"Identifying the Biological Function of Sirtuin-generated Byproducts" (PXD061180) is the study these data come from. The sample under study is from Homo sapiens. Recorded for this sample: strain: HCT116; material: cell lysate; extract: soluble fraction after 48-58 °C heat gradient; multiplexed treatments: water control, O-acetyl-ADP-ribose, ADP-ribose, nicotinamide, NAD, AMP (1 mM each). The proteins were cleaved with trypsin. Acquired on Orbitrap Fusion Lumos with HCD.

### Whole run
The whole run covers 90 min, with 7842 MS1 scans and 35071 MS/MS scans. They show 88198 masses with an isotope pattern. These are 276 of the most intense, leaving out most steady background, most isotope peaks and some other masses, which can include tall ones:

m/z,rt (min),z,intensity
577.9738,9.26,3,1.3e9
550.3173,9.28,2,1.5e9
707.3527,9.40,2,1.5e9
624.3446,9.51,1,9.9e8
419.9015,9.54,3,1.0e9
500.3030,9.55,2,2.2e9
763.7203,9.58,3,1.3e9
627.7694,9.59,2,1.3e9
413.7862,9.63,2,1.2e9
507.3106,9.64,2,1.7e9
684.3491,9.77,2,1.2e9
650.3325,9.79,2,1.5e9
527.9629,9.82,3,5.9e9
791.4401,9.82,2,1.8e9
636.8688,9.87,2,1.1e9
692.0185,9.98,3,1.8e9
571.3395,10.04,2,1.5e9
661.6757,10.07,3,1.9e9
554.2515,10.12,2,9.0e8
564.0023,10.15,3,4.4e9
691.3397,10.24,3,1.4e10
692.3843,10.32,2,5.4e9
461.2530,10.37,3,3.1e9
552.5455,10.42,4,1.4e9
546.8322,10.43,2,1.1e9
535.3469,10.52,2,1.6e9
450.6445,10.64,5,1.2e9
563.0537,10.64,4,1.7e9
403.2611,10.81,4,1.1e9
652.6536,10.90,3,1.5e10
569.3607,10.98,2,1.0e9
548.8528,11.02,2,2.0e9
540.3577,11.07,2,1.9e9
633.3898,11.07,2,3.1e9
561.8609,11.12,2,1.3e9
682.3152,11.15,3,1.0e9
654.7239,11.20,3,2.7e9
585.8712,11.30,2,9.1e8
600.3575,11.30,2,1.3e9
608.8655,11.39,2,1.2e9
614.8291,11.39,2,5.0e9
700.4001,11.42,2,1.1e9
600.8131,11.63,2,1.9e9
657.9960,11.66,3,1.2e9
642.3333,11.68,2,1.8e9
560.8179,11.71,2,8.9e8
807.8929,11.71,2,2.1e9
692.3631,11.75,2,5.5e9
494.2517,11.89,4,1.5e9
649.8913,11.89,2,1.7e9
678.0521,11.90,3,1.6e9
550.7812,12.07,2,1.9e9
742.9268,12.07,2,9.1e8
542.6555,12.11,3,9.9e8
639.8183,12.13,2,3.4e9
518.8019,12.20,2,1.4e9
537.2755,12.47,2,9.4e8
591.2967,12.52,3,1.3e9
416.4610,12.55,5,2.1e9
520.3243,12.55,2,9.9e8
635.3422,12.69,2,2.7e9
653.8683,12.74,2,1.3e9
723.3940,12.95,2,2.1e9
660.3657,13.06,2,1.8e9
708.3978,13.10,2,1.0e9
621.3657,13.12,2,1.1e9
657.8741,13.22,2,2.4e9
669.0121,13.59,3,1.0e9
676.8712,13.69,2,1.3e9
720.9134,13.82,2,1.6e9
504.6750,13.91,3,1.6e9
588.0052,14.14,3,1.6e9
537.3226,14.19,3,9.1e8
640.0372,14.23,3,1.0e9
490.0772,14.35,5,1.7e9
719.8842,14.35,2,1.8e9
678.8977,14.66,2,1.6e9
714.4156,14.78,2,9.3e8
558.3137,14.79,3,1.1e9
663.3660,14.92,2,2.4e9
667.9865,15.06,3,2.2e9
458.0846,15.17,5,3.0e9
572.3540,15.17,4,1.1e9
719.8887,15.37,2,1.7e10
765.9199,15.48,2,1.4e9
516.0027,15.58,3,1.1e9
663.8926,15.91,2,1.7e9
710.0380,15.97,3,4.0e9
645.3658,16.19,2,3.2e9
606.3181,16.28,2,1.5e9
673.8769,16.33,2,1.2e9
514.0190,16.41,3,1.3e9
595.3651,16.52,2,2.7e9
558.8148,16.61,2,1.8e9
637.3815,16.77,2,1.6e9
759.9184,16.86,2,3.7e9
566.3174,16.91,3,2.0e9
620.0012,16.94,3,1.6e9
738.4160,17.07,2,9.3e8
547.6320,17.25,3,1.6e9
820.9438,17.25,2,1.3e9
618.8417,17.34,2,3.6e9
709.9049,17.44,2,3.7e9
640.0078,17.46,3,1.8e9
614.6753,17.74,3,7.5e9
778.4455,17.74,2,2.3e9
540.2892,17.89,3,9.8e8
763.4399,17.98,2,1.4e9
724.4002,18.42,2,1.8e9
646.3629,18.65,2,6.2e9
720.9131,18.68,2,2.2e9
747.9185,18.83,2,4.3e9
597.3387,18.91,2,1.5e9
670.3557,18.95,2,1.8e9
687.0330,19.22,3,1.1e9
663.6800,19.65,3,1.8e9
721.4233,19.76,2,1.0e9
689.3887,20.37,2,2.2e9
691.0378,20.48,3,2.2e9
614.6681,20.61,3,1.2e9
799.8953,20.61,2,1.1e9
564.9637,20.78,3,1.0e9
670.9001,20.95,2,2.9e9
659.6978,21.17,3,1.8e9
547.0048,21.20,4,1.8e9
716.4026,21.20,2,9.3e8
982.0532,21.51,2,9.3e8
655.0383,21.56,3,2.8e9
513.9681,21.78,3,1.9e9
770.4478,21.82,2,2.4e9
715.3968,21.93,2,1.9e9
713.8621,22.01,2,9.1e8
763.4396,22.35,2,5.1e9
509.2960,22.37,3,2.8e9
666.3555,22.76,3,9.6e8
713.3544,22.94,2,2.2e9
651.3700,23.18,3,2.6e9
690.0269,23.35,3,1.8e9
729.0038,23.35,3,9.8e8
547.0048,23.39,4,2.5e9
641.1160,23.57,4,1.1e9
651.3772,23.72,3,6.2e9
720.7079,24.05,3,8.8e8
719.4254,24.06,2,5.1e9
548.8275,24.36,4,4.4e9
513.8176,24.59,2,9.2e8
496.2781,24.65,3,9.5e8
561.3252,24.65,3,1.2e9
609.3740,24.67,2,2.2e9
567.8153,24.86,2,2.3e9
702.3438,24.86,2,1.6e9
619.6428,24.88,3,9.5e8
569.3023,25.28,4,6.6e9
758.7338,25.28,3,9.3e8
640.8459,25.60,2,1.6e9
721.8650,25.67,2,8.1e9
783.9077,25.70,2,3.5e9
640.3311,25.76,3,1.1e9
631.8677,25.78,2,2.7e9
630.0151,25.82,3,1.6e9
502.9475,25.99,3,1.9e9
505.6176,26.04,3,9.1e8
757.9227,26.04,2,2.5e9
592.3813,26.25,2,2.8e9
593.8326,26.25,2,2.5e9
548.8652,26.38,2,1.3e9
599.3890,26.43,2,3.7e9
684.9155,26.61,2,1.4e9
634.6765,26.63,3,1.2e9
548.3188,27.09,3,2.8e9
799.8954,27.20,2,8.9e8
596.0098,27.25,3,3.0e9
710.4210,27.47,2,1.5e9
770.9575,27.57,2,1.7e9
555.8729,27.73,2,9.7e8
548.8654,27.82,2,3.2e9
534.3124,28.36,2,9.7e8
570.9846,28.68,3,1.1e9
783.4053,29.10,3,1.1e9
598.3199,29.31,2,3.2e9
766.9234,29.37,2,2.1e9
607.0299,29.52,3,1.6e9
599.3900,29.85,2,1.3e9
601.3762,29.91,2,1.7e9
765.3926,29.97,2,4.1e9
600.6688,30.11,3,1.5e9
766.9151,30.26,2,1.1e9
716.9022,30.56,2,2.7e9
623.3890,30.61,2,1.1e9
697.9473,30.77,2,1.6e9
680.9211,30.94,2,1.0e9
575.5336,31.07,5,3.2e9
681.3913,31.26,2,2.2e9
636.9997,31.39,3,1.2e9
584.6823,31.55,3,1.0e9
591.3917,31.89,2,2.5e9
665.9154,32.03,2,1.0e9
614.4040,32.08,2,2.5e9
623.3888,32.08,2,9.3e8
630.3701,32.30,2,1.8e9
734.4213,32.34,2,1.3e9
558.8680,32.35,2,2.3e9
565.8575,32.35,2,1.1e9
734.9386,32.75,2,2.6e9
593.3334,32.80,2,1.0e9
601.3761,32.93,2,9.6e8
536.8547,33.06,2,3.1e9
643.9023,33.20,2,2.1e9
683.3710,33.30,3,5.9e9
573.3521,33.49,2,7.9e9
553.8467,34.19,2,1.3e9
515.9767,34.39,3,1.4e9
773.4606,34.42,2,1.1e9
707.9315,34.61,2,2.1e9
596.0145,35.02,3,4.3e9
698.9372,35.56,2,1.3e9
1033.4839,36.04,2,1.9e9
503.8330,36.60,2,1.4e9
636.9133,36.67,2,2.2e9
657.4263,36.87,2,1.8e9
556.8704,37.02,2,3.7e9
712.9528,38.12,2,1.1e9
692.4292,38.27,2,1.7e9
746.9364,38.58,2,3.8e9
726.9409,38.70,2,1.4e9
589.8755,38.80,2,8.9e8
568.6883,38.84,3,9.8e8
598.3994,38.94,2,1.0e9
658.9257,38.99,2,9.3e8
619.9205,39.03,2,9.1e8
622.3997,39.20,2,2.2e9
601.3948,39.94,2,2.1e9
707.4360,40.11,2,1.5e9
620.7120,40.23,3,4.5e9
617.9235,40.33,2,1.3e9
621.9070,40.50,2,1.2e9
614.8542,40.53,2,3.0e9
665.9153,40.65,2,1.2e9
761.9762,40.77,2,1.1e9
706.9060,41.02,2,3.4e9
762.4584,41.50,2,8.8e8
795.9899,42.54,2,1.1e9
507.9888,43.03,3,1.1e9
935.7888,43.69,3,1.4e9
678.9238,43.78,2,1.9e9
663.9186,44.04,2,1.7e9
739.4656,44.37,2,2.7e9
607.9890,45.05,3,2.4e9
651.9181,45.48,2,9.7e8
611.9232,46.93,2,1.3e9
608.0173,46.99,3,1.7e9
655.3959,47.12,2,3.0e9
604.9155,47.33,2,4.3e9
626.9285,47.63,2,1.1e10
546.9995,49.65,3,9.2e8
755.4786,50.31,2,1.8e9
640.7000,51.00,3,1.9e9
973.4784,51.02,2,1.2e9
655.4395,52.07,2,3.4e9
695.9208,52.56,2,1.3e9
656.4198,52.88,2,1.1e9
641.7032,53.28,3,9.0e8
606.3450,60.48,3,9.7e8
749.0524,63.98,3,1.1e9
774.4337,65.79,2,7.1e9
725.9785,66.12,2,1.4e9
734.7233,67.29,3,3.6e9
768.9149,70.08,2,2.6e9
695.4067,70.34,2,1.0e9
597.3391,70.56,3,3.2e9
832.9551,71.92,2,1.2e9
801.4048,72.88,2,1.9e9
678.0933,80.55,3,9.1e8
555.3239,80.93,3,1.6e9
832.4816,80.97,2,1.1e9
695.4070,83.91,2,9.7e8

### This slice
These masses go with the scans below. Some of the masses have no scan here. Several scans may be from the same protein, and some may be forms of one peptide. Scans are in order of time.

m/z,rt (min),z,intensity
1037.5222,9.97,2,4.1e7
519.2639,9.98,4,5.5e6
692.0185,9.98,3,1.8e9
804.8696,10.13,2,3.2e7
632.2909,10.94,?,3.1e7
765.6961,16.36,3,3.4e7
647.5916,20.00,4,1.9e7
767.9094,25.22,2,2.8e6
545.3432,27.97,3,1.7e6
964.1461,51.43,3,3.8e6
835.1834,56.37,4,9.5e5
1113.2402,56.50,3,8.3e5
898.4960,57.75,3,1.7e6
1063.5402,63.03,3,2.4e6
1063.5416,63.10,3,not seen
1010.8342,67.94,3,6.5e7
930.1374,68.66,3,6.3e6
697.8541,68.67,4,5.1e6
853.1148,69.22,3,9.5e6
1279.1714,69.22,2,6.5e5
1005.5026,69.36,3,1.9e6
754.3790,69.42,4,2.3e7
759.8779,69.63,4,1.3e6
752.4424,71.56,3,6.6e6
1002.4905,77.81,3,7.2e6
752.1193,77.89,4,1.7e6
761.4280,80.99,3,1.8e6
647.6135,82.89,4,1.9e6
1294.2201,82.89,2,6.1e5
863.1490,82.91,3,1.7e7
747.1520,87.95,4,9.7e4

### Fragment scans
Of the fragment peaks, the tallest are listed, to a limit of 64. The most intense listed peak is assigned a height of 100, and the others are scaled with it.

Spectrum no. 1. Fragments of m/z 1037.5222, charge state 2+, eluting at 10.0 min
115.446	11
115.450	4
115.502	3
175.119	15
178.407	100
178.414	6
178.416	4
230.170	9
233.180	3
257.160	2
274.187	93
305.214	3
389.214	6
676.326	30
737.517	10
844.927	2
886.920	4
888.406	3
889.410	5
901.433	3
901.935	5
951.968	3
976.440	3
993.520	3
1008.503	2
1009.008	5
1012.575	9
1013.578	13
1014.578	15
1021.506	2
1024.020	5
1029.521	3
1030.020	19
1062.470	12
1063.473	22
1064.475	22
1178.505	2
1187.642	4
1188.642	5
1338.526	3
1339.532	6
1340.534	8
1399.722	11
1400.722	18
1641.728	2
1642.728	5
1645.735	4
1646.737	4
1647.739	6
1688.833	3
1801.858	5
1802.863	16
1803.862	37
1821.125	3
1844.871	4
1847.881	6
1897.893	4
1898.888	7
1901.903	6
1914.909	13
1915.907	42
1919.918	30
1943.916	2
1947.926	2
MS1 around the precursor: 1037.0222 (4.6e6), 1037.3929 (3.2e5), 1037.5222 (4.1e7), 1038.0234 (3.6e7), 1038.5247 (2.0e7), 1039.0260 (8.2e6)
Fragment matches:
* 175.119 = y1 +R
* 274.187 = y2 +V
* 389.214 = y3 +D
* 676.326 = y6 +SAE
* 888.406 = y8 +PD
* 1062.470 = y10 +SS
* 737.517 = b1 +(+304.21)-K(+304.21)
* 1012.575 = b3 +C(+57.02)D
* 257.160 = y2-NH3
* 305.214 = intact tag
Ranking:
  (+304.21)-K(+304.21)C(+57.02)DSSPDSAEDVR [very high]

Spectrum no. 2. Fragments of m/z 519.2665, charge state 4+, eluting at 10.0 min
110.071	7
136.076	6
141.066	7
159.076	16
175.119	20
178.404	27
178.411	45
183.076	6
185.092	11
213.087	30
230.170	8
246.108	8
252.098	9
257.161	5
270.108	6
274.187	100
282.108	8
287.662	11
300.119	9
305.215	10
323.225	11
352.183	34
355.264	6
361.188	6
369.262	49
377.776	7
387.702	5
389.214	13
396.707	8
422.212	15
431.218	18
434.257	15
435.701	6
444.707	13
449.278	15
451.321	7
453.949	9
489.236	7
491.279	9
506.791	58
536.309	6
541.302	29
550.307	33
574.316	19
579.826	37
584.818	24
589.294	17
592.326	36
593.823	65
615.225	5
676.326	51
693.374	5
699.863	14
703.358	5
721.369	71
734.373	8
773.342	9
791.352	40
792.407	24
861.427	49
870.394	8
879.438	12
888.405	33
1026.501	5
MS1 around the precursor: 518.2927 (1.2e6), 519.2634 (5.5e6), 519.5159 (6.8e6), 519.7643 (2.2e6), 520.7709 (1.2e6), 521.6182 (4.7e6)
The same neutral mass as scan 1, in a different charge state and at about the same time. Recurring here: scan 1's y1, y2, y3, y6 and y8.
Fragment matches:
* 175.119 = y1 +R
* 274.187 = y2 +V
* 389.214 = y3 +D
* 589.294 = y5 +AE
* 676.326 = y6 +S
* 791.352 = y7 +D
* 888.405 = y8 +P
* 444.707 = y8++
* 369.262 = b1++ +(+304.21)-K(+304.21)
* 449.278 = b2++ +C(+57.02)
* 506.791 = b3++ +D
* 550.307 = b4++ +S
* 593.823 = b5++ +S
* 699.863 = b7++ +PD
* 257.161 = y2-NH3
* 773.342 = y7-H2O
* 870.394 = y8-H2O
* 435.701 = y8-H2O++
* 541.302 = b4-H2O++
* 584.818 = b5-H2O++
* 734.373 = b8-H2O++
* 141.066 = internal SA-H2O
* 159.076 = internal SA
* 185.092 = internal SP
* 213.087 = internal PD
* 282.108 = internal SPD-H2O
* 300.119 = internal SPD
* 615.225 = internal PDSAED
* 305.215 = intact tag
Ranking:
  (+304.21)-K(+304.21)C(+57.02)DSSPDSAEDVR [very high]

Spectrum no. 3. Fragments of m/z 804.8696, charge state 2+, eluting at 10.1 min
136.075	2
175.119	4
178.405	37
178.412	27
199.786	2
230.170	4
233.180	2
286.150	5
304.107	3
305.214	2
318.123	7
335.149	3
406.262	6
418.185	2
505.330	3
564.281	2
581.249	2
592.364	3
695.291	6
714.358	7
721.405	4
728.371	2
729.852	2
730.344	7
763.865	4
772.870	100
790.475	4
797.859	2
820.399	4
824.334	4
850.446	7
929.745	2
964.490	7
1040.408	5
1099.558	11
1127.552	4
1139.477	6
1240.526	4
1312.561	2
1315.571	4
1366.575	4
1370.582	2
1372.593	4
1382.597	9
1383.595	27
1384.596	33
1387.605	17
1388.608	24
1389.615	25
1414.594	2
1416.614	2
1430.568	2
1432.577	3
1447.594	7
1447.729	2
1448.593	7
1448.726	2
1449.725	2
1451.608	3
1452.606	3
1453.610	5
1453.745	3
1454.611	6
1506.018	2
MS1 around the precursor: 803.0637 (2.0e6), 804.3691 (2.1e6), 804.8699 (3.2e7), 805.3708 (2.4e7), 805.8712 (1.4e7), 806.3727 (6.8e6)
Fragment matches:
* 175.119 = y1 +R
* 335.149 = y2 +C(+57.02)
* 406.262 = b1 +(+304.21)-T
* 505.330 = b2 +V
* 592.364 = b3 +S
* 721.405 = b4 +E
* 850.446 = b5 +E
* 964.490 = b6 +N
* 1127.552 = b7 +Y
* 318.123 = y2-NH3
* 418.185 = y3-CH4SO
* 581.249 = y4-CH4SO
* 695.291 = y5-CH4SO
* 824.334 = y6-CH4SO
* 1040.408 = y8-CH4SO
* 1139.477 = y9-CH4SO
* 1416.614 = b9-H2O
* 1099.558 = a7
* 772.870 = precursor-CH4SO++
* 136.075 = Y immonium
* 305.214 = intact tag
Ranking:
  (+304.21)-TVSEENYM(+15.99)C(+57.02)R [high]

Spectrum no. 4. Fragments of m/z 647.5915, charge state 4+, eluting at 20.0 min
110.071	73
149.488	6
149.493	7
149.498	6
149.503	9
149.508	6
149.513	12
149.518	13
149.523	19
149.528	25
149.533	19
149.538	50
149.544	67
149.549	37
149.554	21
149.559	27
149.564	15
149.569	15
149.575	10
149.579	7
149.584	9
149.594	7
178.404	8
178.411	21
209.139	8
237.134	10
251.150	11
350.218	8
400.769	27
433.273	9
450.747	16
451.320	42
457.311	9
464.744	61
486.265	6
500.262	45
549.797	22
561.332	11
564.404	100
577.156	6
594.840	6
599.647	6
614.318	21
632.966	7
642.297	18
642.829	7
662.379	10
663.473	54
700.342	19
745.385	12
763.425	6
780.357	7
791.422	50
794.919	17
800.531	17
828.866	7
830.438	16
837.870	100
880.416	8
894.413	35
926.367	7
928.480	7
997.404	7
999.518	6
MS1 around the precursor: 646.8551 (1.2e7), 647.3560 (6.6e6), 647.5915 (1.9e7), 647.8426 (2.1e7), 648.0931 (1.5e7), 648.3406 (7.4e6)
Fragment matches:
* 451.320 = y1 +K(+304.21)
* 564.404 = y2 +L
* 663.473 = y3 +V
* 800.531 = y4 +H
* 400.769 = y4++
* 457.311 = y5++ +I
* 594.840 = y7++ +C(+57.02)D
* 745.385 = y10++ +EGD
* 794.919 = y11++ +V
* 830.438 = y12++ +A
* 599.647 = y13+++ +H
* 433.273 = b1 +(+304.21)-Q
* 561.332 = b2 +Q
* 662.379 = b3 +T
* 791.422 = b4 +Q(+0.98)
* 928.480 = b5 +H
* 464.744 = b5++
* 999.518 = b6 +A
* 500.262 = b6++
* 549.797 = b7++ +V
* 614.318 = b8++ +E
* 642.829 = b9++ +G
* 700.342 = b10++ +D
* 780.357 = b11++ +C(+57.02)
* 837.870 = b12++ +D
* 894.413 = b13++ +I
* 642.297 = b14+++ +H
* 828.866 = b12-H2O++
* 763.425 = a4
* 209.139 = internal HV-CO
* 237.134 = internal HV
* 251.150 = internal IH
* 350.218 = internal IHV
* 110.071 = H immonium
Ranking:
  (+304.21)-QQTQ(+0.98)HAVEGDC(+57.02)DIHVLK(+304.21) [very high]

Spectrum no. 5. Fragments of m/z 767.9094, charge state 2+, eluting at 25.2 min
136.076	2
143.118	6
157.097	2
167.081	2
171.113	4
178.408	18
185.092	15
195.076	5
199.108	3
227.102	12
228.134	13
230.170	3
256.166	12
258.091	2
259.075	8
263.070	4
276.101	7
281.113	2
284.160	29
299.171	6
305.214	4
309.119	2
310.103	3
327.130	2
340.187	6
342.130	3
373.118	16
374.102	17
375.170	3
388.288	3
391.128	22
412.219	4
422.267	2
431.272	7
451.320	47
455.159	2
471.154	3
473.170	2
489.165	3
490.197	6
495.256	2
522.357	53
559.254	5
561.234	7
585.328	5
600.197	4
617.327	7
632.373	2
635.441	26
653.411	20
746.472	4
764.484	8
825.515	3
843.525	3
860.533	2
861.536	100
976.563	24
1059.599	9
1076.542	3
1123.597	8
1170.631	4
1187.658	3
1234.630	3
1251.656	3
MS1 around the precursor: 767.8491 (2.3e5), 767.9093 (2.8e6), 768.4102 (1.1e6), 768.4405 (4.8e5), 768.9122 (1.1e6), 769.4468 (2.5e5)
Fragment matches:
* 451.320 = y1 +K(+304.21)
* 522.357 = y2 +A
* 635.441 = y3 +L
* 764.484 = y4 +E
* 861.536 = y5 +P
* 431.272 = y5++
* 976.563 = y6 +D
* 1123.597 = y7 +M(+15.99)
* 1251.656 = y8 +Q
* 185.092 = b2 +(+42.01)-AA
* 284.160 = b3 +V
* 412.219 = b4 +Q
* 559.254 = b5 +M(+15.99)
* 746.472 = y4-H2O
* 843.525 = y5-H2O
* 422.267 = y5-H2O++
* 1059.599 = y7-CH4SO
* 1187.658 = y8-CH4SO
* 1234.630 = y8-NH3
* 617.327 = y8-H2O++
* 167.081 = b2-H2O
* 495.256 = b5-CH4SO
* 157.097 = a2
* 256.166 = a3
* 143.118 = internal AV-CO
* 171.113 = internal AV
* 199.108 = internal PE-CO
* 227.102 = internal PE
* 228.134 = internal VQ
* 263.070 = internal M(+15.99)D
* 276.101 = internal QM(+15.99)
* 299.171 = internal AVQ
* 340.187 = internal PEL
* 342.130 = internal DPE
* 375.170 = internal VQM(+15.99)
* 391.128 = internal QM(+15.99)D
* 489.165 = internal M(+15.99)DPE
* 490.197 = internal VQM(+15.99)D
* 305.214 = intact tag
Ranking:
  (+42.01)-AAVQM(+15.99)DPELAK(+304.21) [very high]

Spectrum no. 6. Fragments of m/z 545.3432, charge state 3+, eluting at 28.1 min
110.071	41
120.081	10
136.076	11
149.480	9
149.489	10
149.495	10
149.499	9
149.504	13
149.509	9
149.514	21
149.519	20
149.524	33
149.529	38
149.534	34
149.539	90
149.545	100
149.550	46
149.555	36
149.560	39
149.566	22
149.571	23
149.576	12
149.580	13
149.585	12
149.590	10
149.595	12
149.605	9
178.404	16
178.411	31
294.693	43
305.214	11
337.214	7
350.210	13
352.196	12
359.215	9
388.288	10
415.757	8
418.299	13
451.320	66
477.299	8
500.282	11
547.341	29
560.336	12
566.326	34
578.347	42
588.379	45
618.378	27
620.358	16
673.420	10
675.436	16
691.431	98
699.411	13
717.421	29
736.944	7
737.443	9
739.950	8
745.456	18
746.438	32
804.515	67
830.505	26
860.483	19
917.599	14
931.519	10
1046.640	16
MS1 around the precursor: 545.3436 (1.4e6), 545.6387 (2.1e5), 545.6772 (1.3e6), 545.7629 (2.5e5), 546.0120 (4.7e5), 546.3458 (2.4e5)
Fragment matches:
* 451.320 = y1 +K(+304.21)
* 588.379 = y2 +H
* 294.693 = y2++
* 717.421 = y3 +E
* 359.215 = y3++
* 830.505 = y4 +I
* 415.757 = y4++
* 477.299 = b2 +(+304.21)-TA
* 578.347 = b3 +T
* 691.431 = b4 +L
* 804.515 = b5 +I
* 917.599 = b6 +I
* 1046.640 = b7 +E
* 699.411 = y3-H2O
* 350.210 = y3-H2O++
* 560.336 = b3-H2O
* 673.420 = b4-H2O
* 110.071 = H immonium
* 305.214 = intact tag
Ranking:
  (+304.21)-TATLIIEHK(+304.21) [very high]

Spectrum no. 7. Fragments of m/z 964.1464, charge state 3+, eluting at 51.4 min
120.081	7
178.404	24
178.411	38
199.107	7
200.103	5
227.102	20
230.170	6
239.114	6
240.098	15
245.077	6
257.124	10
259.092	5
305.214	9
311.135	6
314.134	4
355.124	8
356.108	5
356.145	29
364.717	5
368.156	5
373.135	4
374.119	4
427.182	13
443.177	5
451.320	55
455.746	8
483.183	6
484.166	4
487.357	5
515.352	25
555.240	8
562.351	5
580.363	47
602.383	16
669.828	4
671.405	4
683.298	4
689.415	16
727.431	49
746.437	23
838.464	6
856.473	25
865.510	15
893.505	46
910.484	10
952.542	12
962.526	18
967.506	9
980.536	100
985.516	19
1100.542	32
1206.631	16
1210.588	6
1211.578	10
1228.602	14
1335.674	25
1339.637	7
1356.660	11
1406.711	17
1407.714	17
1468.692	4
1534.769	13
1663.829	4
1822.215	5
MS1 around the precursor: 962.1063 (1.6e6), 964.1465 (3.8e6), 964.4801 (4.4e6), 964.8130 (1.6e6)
Fragment matches: none made
Ranking: none found

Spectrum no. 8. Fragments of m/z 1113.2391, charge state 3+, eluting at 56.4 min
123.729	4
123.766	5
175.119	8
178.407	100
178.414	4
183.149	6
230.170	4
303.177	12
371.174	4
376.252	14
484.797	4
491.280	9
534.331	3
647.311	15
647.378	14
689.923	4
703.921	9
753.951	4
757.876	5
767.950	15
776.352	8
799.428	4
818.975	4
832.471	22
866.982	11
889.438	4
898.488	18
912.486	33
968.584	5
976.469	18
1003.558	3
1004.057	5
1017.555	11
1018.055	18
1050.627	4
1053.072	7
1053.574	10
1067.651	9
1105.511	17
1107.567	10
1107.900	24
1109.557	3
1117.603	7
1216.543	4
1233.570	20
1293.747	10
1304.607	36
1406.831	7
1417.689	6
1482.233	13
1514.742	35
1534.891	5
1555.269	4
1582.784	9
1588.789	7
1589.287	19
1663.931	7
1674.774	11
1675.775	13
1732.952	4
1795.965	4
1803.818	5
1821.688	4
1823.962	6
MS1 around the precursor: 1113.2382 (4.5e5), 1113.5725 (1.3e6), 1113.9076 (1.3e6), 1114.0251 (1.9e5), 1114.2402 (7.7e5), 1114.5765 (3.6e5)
Fragment matches:
* 175.119 = y1 +R
* 303.177 = y2 +Q
* 647.311 = y5 +SQE
* 776.352 = y6 +E
* 889.438 = y7 +L
* 976.469 = y8 +S
* 1105.511 = y9 +E
* 1233.570 = y10 +Q
* 1304.607 = y11 +A
* 1417.689 = y12 +I
* 1514.742 = y13 +P
* 757.876 = y13++
* 1674.774 = y14 +C(+57.02)
* 1803.818 = y15 +E
* 376.252 = b1 +(+304.21)-A
* 968.584 = b6
* 484.797 = b6++
* 1067.651 = b7 +V
* 534.331 = b7++
* 1293.747 = b9 +PE
* 647.378 = b9++
* 1406.831 = b10 +I
* 703.921 = b10++
* 1534.891 = b11 +Q
* 767.950 = b11++
* 1663.931 = b12 +E
* 832.471 = b12++
* 1823.962 = b13 +C(+57.02)
* 912.486 = b13++
* 1017.555 = b15++ +PI
* 1053.072 = b16++ +A
* 1216.543 = y10-NH3
* 1050.627 = b7-NH3
* 1795.965 = a13
* 1107.567 = precursor-NH3+++
* 371.174 = internal C(+57.02)PI
* 1018.055 = b15++ isotope
* 1053.574 = b16++ isotope
* 1107.900 = precursor-NH3+++ isotope
* 1675.775 = y14 isotope
Ranking:
  (+304.21)-APLRPEVPEIQEC(+57.02)PIAQESLESQEQR [very high]

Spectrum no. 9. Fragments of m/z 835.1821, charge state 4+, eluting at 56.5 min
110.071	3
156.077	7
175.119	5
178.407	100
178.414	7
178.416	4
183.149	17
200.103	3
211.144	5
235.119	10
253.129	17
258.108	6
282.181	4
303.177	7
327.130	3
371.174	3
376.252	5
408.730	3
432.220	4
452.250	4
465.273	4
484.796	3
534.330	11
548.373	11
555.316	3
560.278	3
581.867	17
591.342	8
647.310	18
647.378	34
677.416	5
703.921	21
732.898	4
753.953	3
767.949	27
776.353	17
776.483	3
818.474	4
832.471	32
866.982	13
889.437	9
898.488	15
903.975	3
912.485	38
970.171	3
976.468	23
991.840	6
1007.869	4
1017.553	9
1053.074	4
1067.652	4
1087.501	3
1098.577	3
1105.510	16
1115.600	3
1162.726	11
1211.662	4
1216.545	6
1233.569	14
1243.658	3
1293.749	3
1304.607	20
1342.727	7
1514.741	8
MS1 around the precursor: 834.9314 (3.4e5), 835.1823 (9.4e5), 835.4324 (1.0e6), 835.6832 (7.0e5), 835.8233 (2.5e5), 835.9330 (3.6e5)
The same neutral mass as scan 8, in a different charge state and at about the same time. Shared peaks include scan 8's y5, y6, y7, y8, y9, y10, y11 and y13.
Fragment matches:
* 175.119 = y1 +R
* 303.177 = y2 +Q
* 432.220 = y3 +E
* 560.278 = y4 +Q
* 647.310 = y5 +S
* 776.353 = y6 +E
* 889.437 = y7 +L
* 976.468 = y8 +S
* 1105.510 = y9 +E
* 1233.569 = y10 +Q
* 1304.607 = y11 +A
* 1514.741 = y13 +PI
* 1087.501 = y18++
* 376.252 = b1 +(+304.21)-A
* 484.796 = b6++
* 1067.652 = b7 +V
* 534.330 = b7++
* 1293.749 = b9 +PE
* 647.378 = b9++
* 703.921 = b10++ +I
* 767.949 = b11++ +Q
* 832.471 = b12++ +E
* 912.485 = b13++ +C(+57.02)
* 1017.553 = b15++ +PI
* 1053.074 = b16++ +A
* 1216.545 = y10-NH3
* 903.975 = b13-NH3++
* 183.149 = internal PL-CO
* 200.103 = internal AQ
* 211.144 = internal PL
* 258.108 = internal QE
* 282.181 = internal PIA
* 371.174 = internal C(+57.02)PI
Ranking:
  (+304.21)-APLRPEVPEIQEC(+57.02)PIAQESLESQEQR [very high]

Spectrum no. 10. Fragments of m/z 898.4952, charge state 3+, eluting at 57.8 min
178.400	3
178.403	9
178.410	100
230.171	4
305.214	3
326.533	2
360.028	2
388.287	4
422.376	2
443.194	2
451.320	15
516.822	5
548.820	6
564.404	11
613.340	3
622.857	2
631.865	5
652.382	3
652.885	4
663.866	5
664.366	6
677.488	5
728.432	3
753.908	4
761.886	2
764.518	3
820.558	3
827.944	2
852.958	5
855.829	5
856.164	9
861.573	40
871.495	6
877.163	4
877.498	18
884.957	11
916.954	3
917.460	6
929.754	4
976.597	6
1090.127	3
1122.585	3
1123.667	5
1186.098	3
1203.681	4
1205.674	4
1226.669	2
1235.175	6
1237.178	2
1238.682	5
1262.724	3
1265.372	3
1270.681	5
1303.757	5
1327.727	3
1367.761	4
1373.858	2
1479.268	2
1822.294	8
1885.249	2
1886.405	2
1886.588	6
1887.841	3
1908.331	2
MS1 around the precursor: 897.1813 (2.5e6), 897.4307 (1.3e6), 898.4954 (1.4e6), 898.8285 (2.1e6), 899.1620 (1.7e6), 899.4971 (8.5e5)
Fragment matches:
* 451.320 = y1 +K(+304.21)
* 564.404 = y2 +L
* 677.488 = y3 +L
* 764.518 = y4 +S
* 861.573 = y5 +P
* 976.597 = y6 +D
* 1123.667 = y7 +F
* 1367.761 = y9 +PM(+15.99)
* 548.820 = b4++
* 613.340 = b5++ +E
* 663.866 = b6++ +T
* 916.954 = b10++
* 1303.757 = y9-CH4SO
* 820.558 = b2-CH4SO
* 1262.724 = b6-CH4SO
* 877.163 = precursor-CH4SO+++
* 305.214 = intact tag
* 664.366 = b6++ isotope
Ranking:
  (+304.21)-M(+15.99)K(+304.21)PDETPM(+15.99)FDPSLLK(+304.21) [very high]

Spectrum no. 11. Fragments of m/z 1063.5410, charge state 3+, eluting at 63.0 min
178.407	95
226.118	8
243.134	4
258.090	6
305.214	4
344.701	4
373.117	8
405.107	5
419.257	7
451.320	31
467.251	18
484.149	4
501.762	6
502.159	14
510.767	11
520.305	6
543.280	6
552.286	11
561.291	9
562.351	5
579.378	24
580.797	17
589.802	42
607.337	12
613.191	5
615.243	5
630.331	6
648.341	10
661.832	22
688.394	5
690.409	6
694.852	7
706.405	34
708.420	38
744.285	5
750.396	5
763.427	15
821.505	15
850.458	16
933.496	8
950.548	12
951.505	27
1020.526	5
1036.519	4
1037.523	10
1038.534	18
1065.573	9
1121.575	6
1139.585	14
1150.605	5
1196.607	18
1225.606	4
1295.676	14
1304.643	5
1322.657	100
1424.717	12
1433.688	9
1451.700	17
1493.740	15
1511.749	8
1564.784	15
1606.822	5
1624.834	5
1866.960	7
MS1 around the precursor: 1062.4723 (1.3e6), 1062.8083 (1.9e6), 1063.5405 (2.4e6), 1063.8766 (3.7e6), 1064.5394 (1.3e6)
Fragment matches:
* 451.320 = y1 +K(+304.21)
* 579.378 = y2 +Q
* 708.420 = y3 +E
* 821.505 = y4 +I
* 950.548 = y5 +E
* 1065.573 = y6 +D
* 1225.606 = y7 +C(+57.02)
* 1322.657 = y8 +P
* 661.832 = y8++
* 1451.700 = y9 +E
* 1564.784 = y10 +L
* 419.257 = b1 +(+304.21)-N
* 520.305 = b2 +T
* 607.337 = b3 +S
* 706.405 = b4 +V
* 763.427 = b5 +G
* 850.458 = b6 +S
* 951.505 = b7 +T
* 1038.534 = b8 +S
* 1139.585 = b9 +T
* 1196.607 = b10 +G
* 1295.676 = b11 +V
* 1424.717 = b12 +E
* 1511.749 = b13 +S
* 1624.834 = b14 +I
* 1866.960 = b16 +LE
* 562.351 = y2-NH3
* 690.409 = y3-H2O
* 1304.643 = y8-H2O
* 1433.688 = y9-H2O
* 688.394 = b4-H2O
* 933.496 = b7-H2O
* 1020.526 = b8-H2O
* 1121.575 = b9-H2O
* 1493.740 = b13-H2O
* 1606.822 = b14-H2O
* 243.134 = internal LE
* 258.090 = internal PC(+57.02)
* 373.117 = internal PC(+57.02)D
* 405.107 = internal C(+57.02)DE
* 502.159 = internal EPC(+57.02)D
* 615.243 = internal PC(+57.02)DEI
* 744.285 = internal PC(+57.02)DEIE
* 305.214 = intact tag
Ranking:
  (+304.21)-NTSVGSTSTGVESILEPC(+57.02)DEIEQK(+304.21) [very high]

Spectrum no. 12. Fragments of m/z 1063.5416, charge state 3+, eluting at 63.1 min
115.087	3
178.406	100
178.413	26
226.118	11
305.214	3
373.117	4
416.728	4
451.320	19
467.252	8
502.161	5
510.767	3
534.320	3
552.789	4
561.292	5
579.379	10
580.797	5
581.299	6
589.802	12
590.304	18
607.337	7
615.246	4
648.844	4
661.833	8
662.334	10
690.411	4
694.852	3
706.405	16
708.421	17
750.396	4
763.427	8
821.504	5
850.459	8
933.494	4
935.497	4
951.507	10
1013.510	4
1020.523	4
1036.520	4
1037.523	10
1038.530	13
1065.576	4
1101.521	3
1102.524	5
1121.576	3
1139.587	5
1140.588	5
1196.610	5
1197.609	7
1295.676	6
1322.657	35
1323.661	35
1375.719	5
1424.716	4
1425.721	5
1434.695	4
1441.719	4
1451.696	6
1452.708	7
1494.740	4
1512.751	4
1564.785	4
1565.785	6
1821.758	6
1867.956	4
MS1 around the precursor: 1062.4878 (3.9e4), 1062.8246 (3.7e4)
Same precursor as scan 11 and at about the same time. Recurring here: that scan's y2, y3, y4, y6, y8, y8++, y9 and y10.
Fragment matches:
* 451.320 = y1 +K(+304.21)
* 579.379 = y2 +Q
* 708.421 = y3 +E
* 821.504 = y4 +I
* 1065.576 = y6 +DE
* 1322.657 = y8 +PC(+57.02)
* 661.833 = y8++
* 1451.696 = y9 +E
* 1564.785 = y10 +L
* 607.337 = b3 +(+304.21)-NTS
* 706.405 = b4 +V
* 763.427 = b5 +G
* 850.459 = b6 +S
* 951.507 = b7 +T
* 1038.530 = b8 +S
* 1139.587 = b9 +T
* 1196.610 = b10 +G
* 1295.676 = b11 +V
* 1424.716 = b12 +E
* 690.411 = y3-H2O
* 933.494 = b7-H2O
* 1020.523 = b8-H2O
* 1121.576 = b9-H2O
* 373.117 = internal PC(+57.02)D
* 502.161 = internal EPC(+57.02)D
* 615.246 = internal PC(+57.02)DEI
* 305.214 = intact tag
* 662.334 = y8++ isotope
* 1140.588 = b9 isotope
* 1197.609 = b10 isotope
* 1323.661 = y8 isotope
* 1425.721 = b12 isotope
* 1452.708 = y9 isotope
* 1565.785 = y10 isotope
Ranking:
  (+304.21)-NTSVGSTSTGVESILEPC(+57.02)DEIEQK(+304.21) [very high]

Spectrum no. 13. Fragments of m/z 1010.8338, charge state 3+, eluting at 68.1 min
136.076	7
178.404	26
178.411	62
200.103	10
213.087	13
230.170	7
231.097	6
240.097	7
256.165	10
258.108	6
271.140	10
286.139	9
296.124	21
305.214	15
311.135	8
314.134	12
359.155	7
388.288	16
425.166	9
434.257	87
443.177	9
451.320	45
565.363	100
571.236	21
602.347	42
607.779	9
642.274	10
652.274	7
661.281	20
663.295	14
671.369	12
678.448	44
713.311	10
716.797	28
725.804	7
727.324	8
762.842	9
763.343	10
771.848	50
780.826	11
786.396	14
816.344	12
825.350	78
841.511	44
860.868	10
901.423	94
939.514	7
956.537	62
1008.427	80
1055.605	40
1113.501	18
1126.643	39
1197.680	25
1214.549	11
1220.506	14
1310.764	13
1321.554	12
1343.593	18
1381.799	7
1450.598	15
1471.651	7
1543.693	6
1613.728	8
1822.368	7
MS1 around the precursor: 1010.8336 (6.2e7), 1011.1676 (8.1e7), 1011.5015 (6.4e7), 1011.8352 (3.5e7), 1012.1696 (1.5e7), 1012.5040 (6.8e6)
Fragment matches: none made
Ranking: unknown

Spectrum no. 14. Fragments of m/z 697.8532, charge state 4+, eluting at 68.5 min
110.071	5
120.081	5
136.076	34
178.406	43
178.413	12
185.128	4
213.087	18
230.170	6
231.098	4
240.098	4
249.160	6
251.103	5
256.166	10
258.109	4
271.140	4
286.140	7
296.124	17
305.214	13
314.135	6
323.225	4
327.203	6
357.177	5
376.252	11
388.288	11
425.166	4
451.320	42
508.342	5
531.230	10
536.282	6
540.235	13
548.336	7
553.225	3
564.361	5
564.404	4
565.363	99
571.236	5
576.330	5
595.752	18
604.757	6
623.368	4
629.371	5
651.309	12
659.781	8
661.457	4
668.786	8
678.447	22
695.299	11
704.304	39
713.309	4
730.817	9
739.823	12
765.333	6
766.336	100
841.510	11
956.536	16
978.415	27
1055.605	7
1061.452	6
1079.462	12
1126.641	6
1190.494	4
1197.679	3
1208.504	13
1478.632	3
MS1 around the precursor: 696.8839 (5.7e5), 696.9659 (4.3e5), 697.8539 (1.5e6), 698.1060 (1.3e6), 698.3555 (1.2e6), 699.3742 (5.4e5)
Fragment matches:
* 451.320 = y1 +K(+304.21)
* 565.363 = y2 +N
* 678.447 = y3 +I
* 841.510 = y4 +Y
* 956.536 = y5 +D
* 1055.605 = y6 +V
* 1126.641 = y7 +A
* 1197.679 = y8 +A
* 376.252 = b1 +(+304.21)-A
* 536.282 = b2 +C(+57.02)
* 651.309 = b3 +D
* 766.336 = b4 +D
* 978.415 = b6 +PD
* 1079.462 = b7 +T
* 1208.504 = b8 +E
* 1478.632 = b11 +QAA
* 548.336 = y2-NH3
* 1061.452 = b7-H2O
* 1190.494 = b8-H2O
* 185.128 = internal AL
* 213.087 = internal DP
* 231.098 = internal TE
* 240.098 = internal EQ-H2O
* 256.166 = internal AAL
* 258.109 = internal EQ
* 271.140 = internal QAA
* 286.140 = internal AVD
* 296.124 = internal PDT-H2O
* 314.135 = internal PDT
* 327.203 = internal AALA
* 357.177 = internal AAVD
* 571.236 = internal PDTEQ
* 136.076 = Y immonium
* 305.214 = intact tag
Ranking:
  (+304.21)-AC(+57.02)DDPDTEQAALAAVDYINK(+304.21) [very high]

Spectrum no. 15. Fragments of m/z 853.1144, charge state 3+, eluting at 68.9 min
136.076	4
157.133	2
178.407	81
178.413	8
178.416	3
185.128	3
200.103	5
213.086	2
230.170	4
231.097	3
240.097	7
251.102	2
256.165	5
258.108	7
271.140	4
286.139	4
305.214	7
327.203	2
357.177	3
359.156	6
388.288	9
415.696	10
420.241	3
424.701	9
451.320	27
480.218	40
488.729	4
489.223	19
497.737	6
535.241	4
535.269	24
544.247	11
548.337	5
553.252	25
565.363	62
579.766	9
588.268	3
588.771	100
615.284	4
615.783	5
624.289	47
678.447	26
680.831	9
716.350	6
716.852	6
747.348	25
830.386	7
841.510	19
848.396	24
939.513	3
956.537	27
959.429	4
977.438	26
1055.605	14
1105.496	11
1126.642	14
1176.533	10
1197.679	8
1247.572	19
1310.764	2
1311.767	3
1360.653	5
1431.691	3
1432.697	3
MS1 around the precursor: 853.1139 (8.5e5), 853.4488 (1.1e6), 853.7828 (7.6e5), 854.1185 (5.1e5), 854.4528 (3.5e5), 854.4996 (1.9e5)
Against scan 14, this peptide measures about 231.06 Da lighter. Shared peaks include that scan's y1, y2, y3, y4, y5, y6, y7 and y8. Shifted by that mass: that scan's b3 to 420.241 (b1 here), b4 to 535.269 (b2 here), b6 to 747.348 (b4 here), b7 to 848.396 (b5 here), b8 to 977.438 (b6 here).
Fragment matches:
* 451.320 = y1 +K(+304.21)
* 565.363 = y2 +N
* 678.447 = y3 +I
* 841.510 = y4 +Y
* 956.537 = y5 +D
* 1055.605 = y6 +V
* 1126.642 = y7 +A
* 1197.679 = y8 +A
* 1310.764 = y9 +L
* 420.241 = b1 +(+304.21)-D
* 535.269 = b2 +D
* 747.348 = b4 +PD
* 848.396 = b5 +T
* 977.438 = b6 +E
* 1105.496 = b7 +Q
* 1176.533 = b8 +A
* 1247.572 = b9 +A
* 1360.653 = b10 +L
* 1431.691 = b11 +A
* 548.337 = y2-NH3
* 939.513 = y5-NH3
* 830.386 = b5-H2O
* 959.429 = b6-H2O
* 157.133 = internal AL-CO
* 185.128 = internal AL
* 200.103 = internal QA
* 213.086 = internal DP
* 231.097 = internal TE
* 240.097 = internal EQ-H2O
* 256.165 = internal AAL
* 258.108 = internal EQ
* 271.140 = internal QAA
* 286.139 = internal AVD
* 327.203 = internal AALA
* 357.177 = internal AAVD
* 359.156 = internal TEQ
* 136.076 = Y immonium
* 305.214 = intact tag
* 1311.767 = y9 isotope
* 1432.697 = b11 isotope
Ranking:
  (+304.21)-DDPDTEQAALAAVDYINK(+304.21) [very high]

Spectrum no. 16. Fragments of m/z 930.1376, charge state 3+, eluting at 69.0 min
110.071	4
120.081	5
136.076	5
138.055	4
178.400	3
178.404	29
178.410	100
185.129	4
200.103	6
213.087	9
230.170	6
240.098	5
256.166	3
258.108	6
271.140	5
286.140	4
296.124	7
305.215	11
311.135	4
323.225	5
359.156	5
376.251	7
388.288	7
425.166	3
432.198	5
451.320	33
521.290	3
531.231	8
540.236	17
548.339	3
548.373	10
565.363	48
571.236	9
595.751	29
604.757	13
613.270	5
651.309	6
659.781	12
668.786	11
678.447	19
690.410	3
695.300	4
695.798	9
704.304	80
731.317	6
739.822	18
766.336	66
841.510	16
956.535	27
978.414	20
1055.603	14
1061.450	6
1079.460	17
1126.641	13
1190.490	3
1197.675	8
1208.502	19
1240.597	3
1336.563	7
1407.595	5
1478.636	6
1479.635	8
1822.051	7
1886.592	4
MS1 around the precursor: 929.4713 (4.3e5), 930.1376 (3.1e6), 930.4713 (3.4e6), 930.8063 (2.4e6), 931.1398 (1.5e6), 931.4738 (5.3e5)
Same neutral mass as scan 14, in a different charge state. The peaks in common include that scan's y1, y2, y3, y4, y5, y6, y7 and y8.
Fragment matches:
* 451.320 = y1 +K(+304.21)
* 565.363 = y2 +N
* 678.447 = y3 +I
* 841.510 = y4 +Y
* 956.535 = y5 +D
* 1055.603 = y6 +V
* 1126.641 = y7 +A
* 1197.675 = y8 +A
* 376.251 = b1 +(+304.21)-A
* 651.309 = b3 +C(+57.02)D
* 766.336 = b4 +D
* 978.414 = b6 +PD
* 1079.460 = b7 +T
* 1208.502 = b8 +E
* 1336.563 = b9 +Q
* 1407.595 = b10 +A
* 1478.636 = b11 +A
* 548.339 = y2-NH3
* 1061.450 = b7-H2O
* 1190.490 = b8-H2O
* 185.129 = internal AL
* 200.103 = internal QA
* 213.087 = internal DP
* 240.098 = internal EQ-H2O
* 256.166 = internal AAL
* 258.108 = internal EQ
* 271.140 = internal QAA
* 286.140 = internal AVD
* 359.156 = internal TEQ
* 571.236 = internal PDTEQ
* 136.076 = Y immonium
* 305.215 = intact tag
* 1479.635 = b11 isotope
Ranking:
  (+304.21)-AC(+57.02)DDPDTEQAALAAVDYINK(+304.21) [very high]

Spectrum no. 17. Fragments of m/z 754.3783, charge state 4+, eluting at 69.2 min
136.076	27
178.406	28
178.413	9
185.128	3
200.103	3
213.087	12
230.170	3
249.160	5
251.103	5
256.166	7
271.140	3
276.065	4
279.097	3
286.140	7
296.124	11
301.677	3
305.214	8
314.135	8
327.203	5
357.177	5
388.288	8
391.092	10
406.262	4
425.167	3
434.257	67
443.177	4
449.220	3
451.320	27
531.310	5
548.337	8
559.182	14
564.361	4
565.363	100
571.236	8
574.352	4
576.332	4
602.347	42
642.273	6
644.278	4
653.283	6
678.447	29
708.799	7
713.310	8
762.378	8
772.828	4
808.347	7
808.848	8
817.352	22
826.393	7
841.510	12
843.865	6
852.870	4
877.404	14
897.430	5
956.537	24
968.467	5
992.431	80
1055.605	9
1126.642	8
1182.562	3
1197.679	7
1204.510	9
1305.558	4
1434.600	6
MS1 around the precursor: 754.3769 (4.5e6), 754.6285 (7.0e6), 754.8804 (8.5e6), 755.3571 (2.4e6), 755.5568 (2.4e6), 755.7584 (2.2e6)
Relative to scan 16, the neutral mass is about 226.09 Da heavier. Shared peaks include scan 16's y1, y2, y3, y4, y5, y6, y7 and y8. Shifted by that mass: scan 16's b1 to 602.347 (b3 here), b3 to 877.404 (b5 here), b4 to 992.431 (b6 here), b6 to 1204.510 (b8 here), b7 to 1305.558 (b9 here).
Fragment matches:
* 451.320 = y1 +K(+304.21)
* 565.363 = y2 +N
* 678.447 = y3 +I
* 841.510 = y4 +Y
* 956.537 = y5 +D
* 1055.605 = y6 +V
* 1126.642 = y7 +A
* 1197.679 = y8 +A
* 434.257 = b1 +(+304.21)-E
* 531.310 = b2 +P
* 602.347 = b3 +A
* 762.378 = b4 +C(+57.02)
* 877.404 = b5 +D
* 992.431 = b6 +D
* 1204.510 = b8 +PD
* 1305.558 = b9 +T
* 1434.600 = b10 +E
* 548.337 = y2-NH3
* 406.262 = a1
* 574.352 = a3
* 185.128 = internal AL
* 200.103 = internal QA
* 213.087 = internal DP
* 251.103 = internal DY-CO
* 256.166 = internal AAL
* 271.140 = internal QAA
* 276.065 = internal C(+57.02)D
* 279.097 = internal DY
* 286.140 = internal AVD
* 296.124 = internal PDT-H2O
* 314.135 = internal PDT
* 327.203 = internal AALA
* 357.177 = internal AAVD
* 391.092 = internal C(+57.02)DD
* 443.177 = internal PDTE
* 559.182 = internal PAC(+57.02)DD
* 571.236 = internal PDTEQ
* 642.273 = internal PDTEQA
* 136.076 = Y immonium
* 305.214 = intact tag
Ranking:
  (+304.21)-EPAC(+57.02)DDPDTEQAALAAVDYINK(+304.21) [very high]

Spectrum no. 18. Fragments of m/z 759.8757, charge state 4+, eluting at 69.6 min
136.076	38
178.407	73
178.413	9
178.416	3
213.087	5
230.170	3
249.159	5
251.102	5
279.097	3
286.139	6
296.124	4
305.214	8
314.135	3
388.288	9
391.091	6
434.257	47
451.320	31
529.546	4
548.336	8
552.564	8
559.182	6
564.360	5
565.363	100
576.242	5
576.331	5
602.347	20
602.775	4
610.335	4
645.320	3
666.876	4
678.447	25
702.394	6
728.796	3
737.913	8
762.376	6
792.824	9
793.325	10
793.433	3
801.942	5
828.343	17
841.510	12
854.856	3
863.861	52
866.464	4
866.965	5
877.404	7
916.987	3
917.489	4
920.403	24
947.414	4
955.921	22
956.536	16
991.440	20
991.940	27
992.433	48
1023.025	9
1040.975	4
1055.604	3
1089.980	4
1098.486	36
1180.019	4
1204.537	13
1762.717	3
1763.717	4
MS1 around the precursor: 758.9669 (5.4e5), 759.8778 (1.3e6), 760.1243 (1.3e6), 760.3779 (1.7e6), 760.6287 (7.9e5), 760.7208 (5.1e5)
Fragment matches: none made
Ranking: no peptide assigned

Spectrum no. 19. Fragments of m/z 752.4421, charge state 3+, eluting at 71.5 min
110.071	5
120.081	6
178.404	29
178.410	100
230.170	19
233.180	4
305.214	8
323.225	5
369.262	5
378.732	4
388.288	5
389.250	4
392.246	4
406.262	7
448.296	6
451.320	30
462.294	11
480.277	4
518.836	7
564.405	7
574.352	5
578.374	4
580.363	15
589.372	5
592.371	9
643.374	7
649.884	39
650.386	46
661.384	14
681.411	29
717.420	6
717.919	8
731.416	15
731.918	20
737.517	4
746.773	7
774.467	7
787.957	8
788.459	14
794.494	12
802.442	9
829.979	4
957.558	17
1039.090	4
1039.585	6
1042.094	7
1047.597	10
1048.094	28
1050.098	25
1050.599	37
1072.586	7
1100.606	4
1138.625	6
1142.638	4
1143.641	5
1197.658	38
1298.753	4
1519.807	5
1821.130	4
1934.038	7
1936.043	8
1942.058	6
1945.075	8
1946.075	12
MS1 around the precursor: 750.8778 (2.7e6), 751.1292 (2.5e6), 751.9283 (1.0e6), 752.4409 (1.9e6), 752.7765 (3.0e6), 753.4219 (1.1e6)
Fragment matches:
* 451.320 = y1 +K(+304.21)
* 580.363 = y2 +E
* 681.411 = y3 +T
* 794.494 = y4 +L
* 957.558 = y5 +Y
* 1072.586 = y6 +D
* 737.517 = b1 +(+304.21)-K(+304.21)
* 369.262 = b1++
* 462.294 = b3++ +GE
* 518.836 = b4++ +L
* 592.371 = b5++ +F
* 1298.753 = b6 +D
* 649.884 = b6++
* 731.416 = b7++ +Y
* 787.957 = b8++ +L
* 746.773 = precursor-NH3+++
* 120.081 = F immonium
* 305.214 = intact tag
* 650.386 = b6++ isotope
* 731.918 = b7++ isotope
* 788.459 = b8++ isotope
Ranking:
  (+304.21)-K(+304.21)GELFDYLTEK(+304.21) [very high]

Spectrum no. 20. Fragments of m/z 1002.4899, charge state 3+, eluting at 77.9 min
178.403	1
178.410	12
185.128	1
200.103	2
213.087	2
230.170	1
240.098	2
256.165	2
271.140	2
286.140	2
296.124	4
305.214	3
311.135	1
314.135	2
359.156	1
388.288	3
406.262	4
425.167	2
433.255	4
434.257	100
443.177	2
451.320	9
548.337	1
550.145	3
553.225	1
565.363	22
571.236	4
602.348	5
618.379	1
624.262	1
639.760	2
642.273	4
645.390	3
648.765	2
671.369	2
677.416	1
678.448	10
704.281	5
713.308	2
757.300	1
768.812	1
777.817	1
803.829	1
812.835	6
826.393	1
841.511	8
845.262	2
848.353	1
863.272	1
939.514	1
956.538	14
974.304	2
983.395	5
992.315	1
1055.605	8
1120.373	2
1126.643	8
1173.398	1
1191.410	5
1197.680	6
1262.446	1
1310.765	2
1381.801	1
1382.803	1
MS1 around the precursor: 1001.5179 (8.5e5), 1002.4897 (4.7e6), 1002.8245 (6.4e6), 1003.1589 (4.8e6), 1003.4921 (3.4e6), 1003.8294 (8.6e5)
Compared with scan 17, this peptide measures about 9.04 Da lighter. The peaks in common include that scan's y1, y2, y3, y4, y5, y6, y7 and y8. Shifted by that mass: that scan's b6 to 983.395.
Fragment matches:
* 451.320 = y1 +K(+304.21)
* 565.363 = y2 +N
* 678.448 = y3 +I
* 841.511 = y4 +Y
* 956.538 = y5 +D
* 1055.605 = y6 +V
* 1126.643 = y7 +A
* 1197.680 = y8 +A
* 1310.765 = y9 +L
* 1381.801 = y10 +A
* 434.257 = b1 +(+304.21)-E
* 602.348 = b3 +PA
* 983.395 = b6 +C(+47.98)DD
* 548.337 = y2-NH3
* 939.514 = y5-NH3
* 406.262 = a1
* 185.128 = internal AL
* 200.103 = internal QA
* 213.087 = internal DP
* 256.165 = internal AAL
* 271.140 = internal QAA
* 286.140 = internal AVD
* 296.124 = internal PDT-H2O
* 314.135 = internal PDT
* 359.156 = internal TEQ
* 443.177 = internal PDTE
* 550.145 = internal PAC(+47.98)DD
* 571.236 = internal PDTEQ
* 642.273 = internal PDTEQA
* 305.214 = intact tag
* 1382.803 = y10 isotope
Ranking:
  (+304.21)-EPAC(+47.98)DDPDTEQAALAAVDYINK(+304.21) [high]

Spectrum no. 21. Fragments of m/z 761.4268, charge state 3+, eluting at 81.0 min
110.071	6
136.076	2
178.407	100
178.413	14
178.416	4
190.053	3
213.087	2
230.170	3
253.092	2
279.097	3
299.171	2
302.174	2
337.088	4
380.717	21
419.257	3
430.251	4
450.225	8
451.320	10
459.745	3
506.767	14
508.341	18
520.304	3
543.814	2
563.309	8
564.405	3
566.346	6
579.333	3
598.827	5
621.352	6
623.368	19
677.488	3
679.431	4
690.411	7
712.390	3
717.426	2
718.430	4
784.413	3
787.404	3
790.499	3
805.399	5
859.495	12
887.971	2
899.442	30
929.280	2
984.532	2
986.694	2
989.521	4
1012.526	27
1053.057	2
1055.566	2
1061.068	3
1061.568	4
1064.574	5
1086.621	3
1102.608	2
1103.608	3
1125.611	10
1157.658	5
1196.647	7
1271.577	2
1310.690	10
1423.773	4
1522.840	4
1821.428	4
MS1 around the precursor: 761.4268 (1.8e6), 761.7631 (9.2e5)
Fragment matches:
* 451.320 = y1 +K(+304.21)
* 508.341 = y2 +G
* 623.368 = y3 +D
* 380.717 = y4++ +H
* 859.495 = y5 +V
* 430.251 = y5++
* 1086.621 = y7 +NI
* 543.814 = y7++
* 1157.658 = y8 +A
* 579.333 = y8++
* 419.257 = b1 +(+304.21)-N
* 520.304 = b2 +T
* 621.352 = b3 +T
* 784.413 = b4 +Y
* 899.442 = b5 +D
* 1012.526 = b6 +L
* 1125.611 = b7 +I
* 1196.647 = b8 +A
* 1310.690 = b9 +N
* 1423.773 = b10 +I
* 1522.840 = b11 +V
* 887.971 = b13++ +HD
* 984.532 = a6
* 253.092 = internal HD
* 279.097 = internal YD
* 299.171 = internal IAN
* 110.071 = H immonium
* 136.076 = Y immonium
Ranking:
  (+304.21)-NTTYDLIANIVHDGK(+304.21) [very high]

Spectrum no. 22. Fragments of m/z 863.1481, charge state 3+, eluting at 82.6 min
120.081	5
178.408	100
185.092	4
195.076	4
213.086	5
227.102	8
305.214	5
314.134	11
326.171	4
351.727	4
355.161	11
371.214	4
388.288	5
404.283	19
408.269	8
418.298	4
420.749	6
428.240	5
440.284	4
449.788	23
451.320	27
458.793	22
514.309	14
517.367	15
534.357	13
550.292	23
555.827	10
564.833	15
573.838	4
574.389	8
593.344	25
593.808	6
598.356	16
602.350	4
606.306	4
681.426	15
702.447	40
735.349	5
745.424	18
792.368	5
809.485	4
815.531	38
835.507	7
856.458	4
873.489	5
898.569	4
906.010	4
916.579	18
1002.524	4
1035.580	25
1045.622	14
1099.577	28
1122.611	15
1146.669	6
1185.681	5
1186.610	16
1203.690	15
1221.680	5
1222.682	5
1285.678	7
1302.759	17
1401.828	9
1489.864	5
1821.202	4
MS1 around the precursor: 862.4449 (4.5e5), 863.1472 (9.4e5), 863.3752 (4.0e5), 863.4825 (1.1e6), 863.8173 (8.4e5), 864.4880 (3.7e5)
Fragment matches:
* 451.320 = y1 +K(+304.21)
* 598.356 = y2 +M(+15.99)
* 745.424 = y3 +F
* 873.489 = y4 +Q
* 1002.524 = y5 +E
* 1099.577 = y6 +P
* 550.292 = y6++
* 1186.610 = y7 +S
* 593.808 = y7++
* 1285.678 = y8 +V
* 404.283 = b1 +(+304.21)-V
* 517.367 = b2 +L
* 574.389 = b3 +G
* 702.447 = b4 +Q
* 815.531 = b5 +L
* 916.579 = b6 +T
* 1045.622 = b7 +E
* 1146.669 = b8 +T
* 1203.690 = b9 +G
* 1302.759 = b10 +V
* 1401.828 = b11 +V
* 534.357 = y2-CH4SO
* 681.426 = y3-CH4SO
* 809.485 = y4-CH4SO
* 856.458 = y4-NH3
* 1035.580 = y6-CH4SO
* 1122.611 = y7-CH4SO
* 1221.680 = y8-CH4SO
* 898.569 = b6-H2O
* 1185.681 = b9-H2O
* 185.092 = internal SP
* 227.102 = internal PE
* 314.134 = internal SPE
* 355.161 = internal PEQ
* 120.081 = F immonium
* 305.214 = intact tag
* 1222.682 = y8-CH4SO isotope
Ranking:
  (+304.21)-VLGQLTETGVVSPEQFM(+15.99)K(+304.21) [very high]

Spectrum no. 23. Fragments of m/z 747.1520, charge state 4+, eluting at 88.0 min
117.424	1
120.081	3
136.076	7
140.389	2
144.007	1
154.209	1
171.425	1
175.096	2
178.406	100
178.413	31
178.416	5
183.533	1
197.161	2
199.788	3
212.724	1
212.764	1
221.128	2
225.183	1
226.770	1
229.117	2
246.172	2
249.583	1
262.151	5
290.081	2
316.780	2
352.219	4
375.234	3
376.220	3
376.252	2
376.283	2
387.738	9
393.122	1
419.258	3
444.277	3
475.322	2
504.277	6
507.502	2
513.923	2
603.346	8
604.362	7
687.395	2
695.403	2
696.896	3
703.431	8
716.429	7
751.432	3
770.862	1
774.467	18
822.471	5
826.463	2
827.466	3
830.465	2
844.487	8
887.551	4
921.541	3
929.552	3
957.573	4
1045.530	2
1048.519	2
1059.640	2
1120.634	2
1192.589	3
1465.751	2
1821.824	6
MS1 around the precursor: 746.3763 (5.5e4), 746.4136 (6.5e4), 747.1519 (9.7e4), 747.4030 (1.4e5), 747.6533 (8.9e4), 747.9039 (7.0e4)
Fragment matches:
* 262.151 = y2 +SR
* 375.234 = y3 +I
* 504.277 = y4 +E
* 603.346 = y5 +V
* 716.429 = y6 +L
* 844.487 = y7 +Q
* 957.573 = y8 +L
* 1120.634 = y9 +Y
* 1465.751 = y13
* 376.252 = b1 +(+304.21)-A
* 475.322 = b2 +V
* 604.362 = b3 +E
* 703.431 = b4 +V
* 774.467 = b5 +A
* 887.551 = b6 +L
* 1059.640 = b8 +AT
* 827.466 = y7-NH3
* 120.081 = F immonium
* 136.076 = Y immonium
Ranking:
  (+304.21)-AVEVALATFNAESNGSYLQLVEISR [very high]

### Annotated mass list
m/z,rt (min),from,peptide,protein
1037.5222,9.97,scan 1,(+304.21)-K(+304.21)C(+57.02)DSSPDSAEDVR,"AHSG of Bos taurus, a contaminant"
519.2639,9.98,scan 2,(+304.21)-K(+304.21)C(+57.02)DSSPDSAEDVR,"AHSG of Bos taurus, a contaminant"
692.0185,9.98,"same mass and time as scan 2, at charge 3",(+304.21)-K(+304.21)C(+57.02)DSSPDSAEDVR,"AHSG of Bos taurus, a contaminant"
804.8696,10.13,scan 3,(+304.21)-TVSEENYM(+15.99)C(+57.02)R,GNPNAT1
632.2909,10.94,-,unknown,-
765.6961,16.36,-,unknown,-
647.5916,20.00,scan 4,(+304.21)-QQTQ(+0.98)HAVEGDC(+57.02)DIHVLK(+304.21),"AHSG of Bos taurus, a contaminant"
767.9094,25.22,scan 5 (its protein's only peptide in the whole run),(+42.01)-AAVQM(+15.99)DPELAK(+304.21),AAR2 (rests on one peptide)
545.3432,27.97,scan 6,(+304.21)-TATLIIEHK(+304.21),GNPNAT1
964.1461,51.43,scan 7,unknown,-
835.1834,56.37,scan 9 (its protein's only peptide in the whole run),(+304.21)-APLRPEVPEIQEC(+57.02)PIAQESLESQEQR,GEMIN7 (rests on one peptide)
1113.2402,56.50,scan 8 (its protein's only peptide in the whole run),(+304.21)-APLRPEVPEIQEC(+57.02)PIAQESLESQEQR,GEMIN7 (rests on one peptide)
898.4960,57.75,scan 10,(+304.21)-M(+15.99)K(+304.21)PDETPM(+15.99)FDPSLLK(+304.21),GNPNAT1
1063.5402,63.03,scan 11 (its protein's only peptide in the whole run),(+304.21)-NTSVGSTSTGVESILEPC(+57.02)DEIEQK(+304.21),EEIG2 (rests on one peptide)
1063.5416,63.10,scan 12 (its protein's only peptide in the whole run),(+304.21)-NTSVGSTSTGVESILEPC(+57.02)DEIEQK(+304.21),EEIG2 (rests on one peptide)
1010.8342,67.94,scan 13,unknown,-
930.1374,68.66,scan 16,(+304.21)-AC(+57.02)DDPDTEQAALAAVDYINK(+304.21),"AHSG of Bos taurus, a contaminant"
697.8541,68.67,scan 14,(+304.21)-AC(+57.02)DDPDTEQAALAAVDYINK(+304.21),"AHSG of Bos taurus, a contaminant"
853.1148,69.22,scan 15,(+304.21)-DDPDTEQAALAAVDYINK(+304.21),"AHSG of Bos taurus, a contaminant"
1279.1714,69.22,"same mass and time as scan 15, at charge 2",(+304.21)-DDPDTEQAALAAVDYINK(+304.21),"AHSG of Bos taurus, a contaminant"
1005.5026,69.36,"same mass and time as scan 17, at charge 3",(+304.21)-EPAC(+57.02)DDPDTEQAALAAVDYINK(+304.21),"AHSG of Bos taurus, a contaminant"
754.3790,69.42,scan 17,(+304.21)-EPAC(+57.02)DDPDTEQAALAAVDYINK(+304.21),"AHSG of Bos taurus, a contaminant"
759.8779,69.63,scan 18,unknown,-
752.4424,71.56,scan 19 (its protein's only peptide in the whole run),(+304.21)-K(+304.21)GELFDYLTEK(+304.21),PHKG2 (rests on one peptide)
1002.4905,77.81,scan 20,(+304.21)-EPAC(+47.98)DDPDTEQAALAAVDYINK(+304.21),"AHSG of Bos taurus, a contaminant"
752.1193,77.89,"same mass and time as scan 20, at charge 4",(+304.21)-EPAC(+47.98)DDPDTEQAALAAVDYINK(+304.21),"AHSG of Bos taurus, a contaminant"
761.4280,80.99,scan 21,(+304.21)-NTTYDLIANIVHDGK(+304.21),USP39
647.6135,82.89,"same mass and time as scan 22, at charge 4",(+304.21)-VLGQLTETGVVSPEQFM(+15.99)K(+304.21),GNPNAT1
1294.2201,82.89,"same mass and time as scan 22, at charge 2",(+304.21)-VLGQLTETGVVSPEQFM(+15.99)K(+304.21),GNPNAT1
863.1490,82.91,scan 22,(+304.21)-VLGQLTETGVVSPEQFM(+15.99)K(+304.21),GNPNAT1
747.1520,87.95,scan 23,(+304.21)-AVEVALATFNAESNGSYLQLVEISR,"AHSG of Bos taurus, a contaminant"

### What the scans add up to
- Scans 1, 2, 4, 14, 15, 16, 17, 20 and 23: 6 peptides of Alpha-2-HS-glycoprotein (AHSG, P12763, Bos taurus), a common contaminant. These scans cover residues 29-50, 104-120, 131-143 and 163-187 of its 359 residues.
- Scans 3, 6, 10 and 22: 4 peptides of Glucosamine 6-phosphate N-acetyltransferase (GNPNAT1, Q96EK6). These scans cover residues 1-15, 56-73, 100-108 and 171-180 of its 184 residues.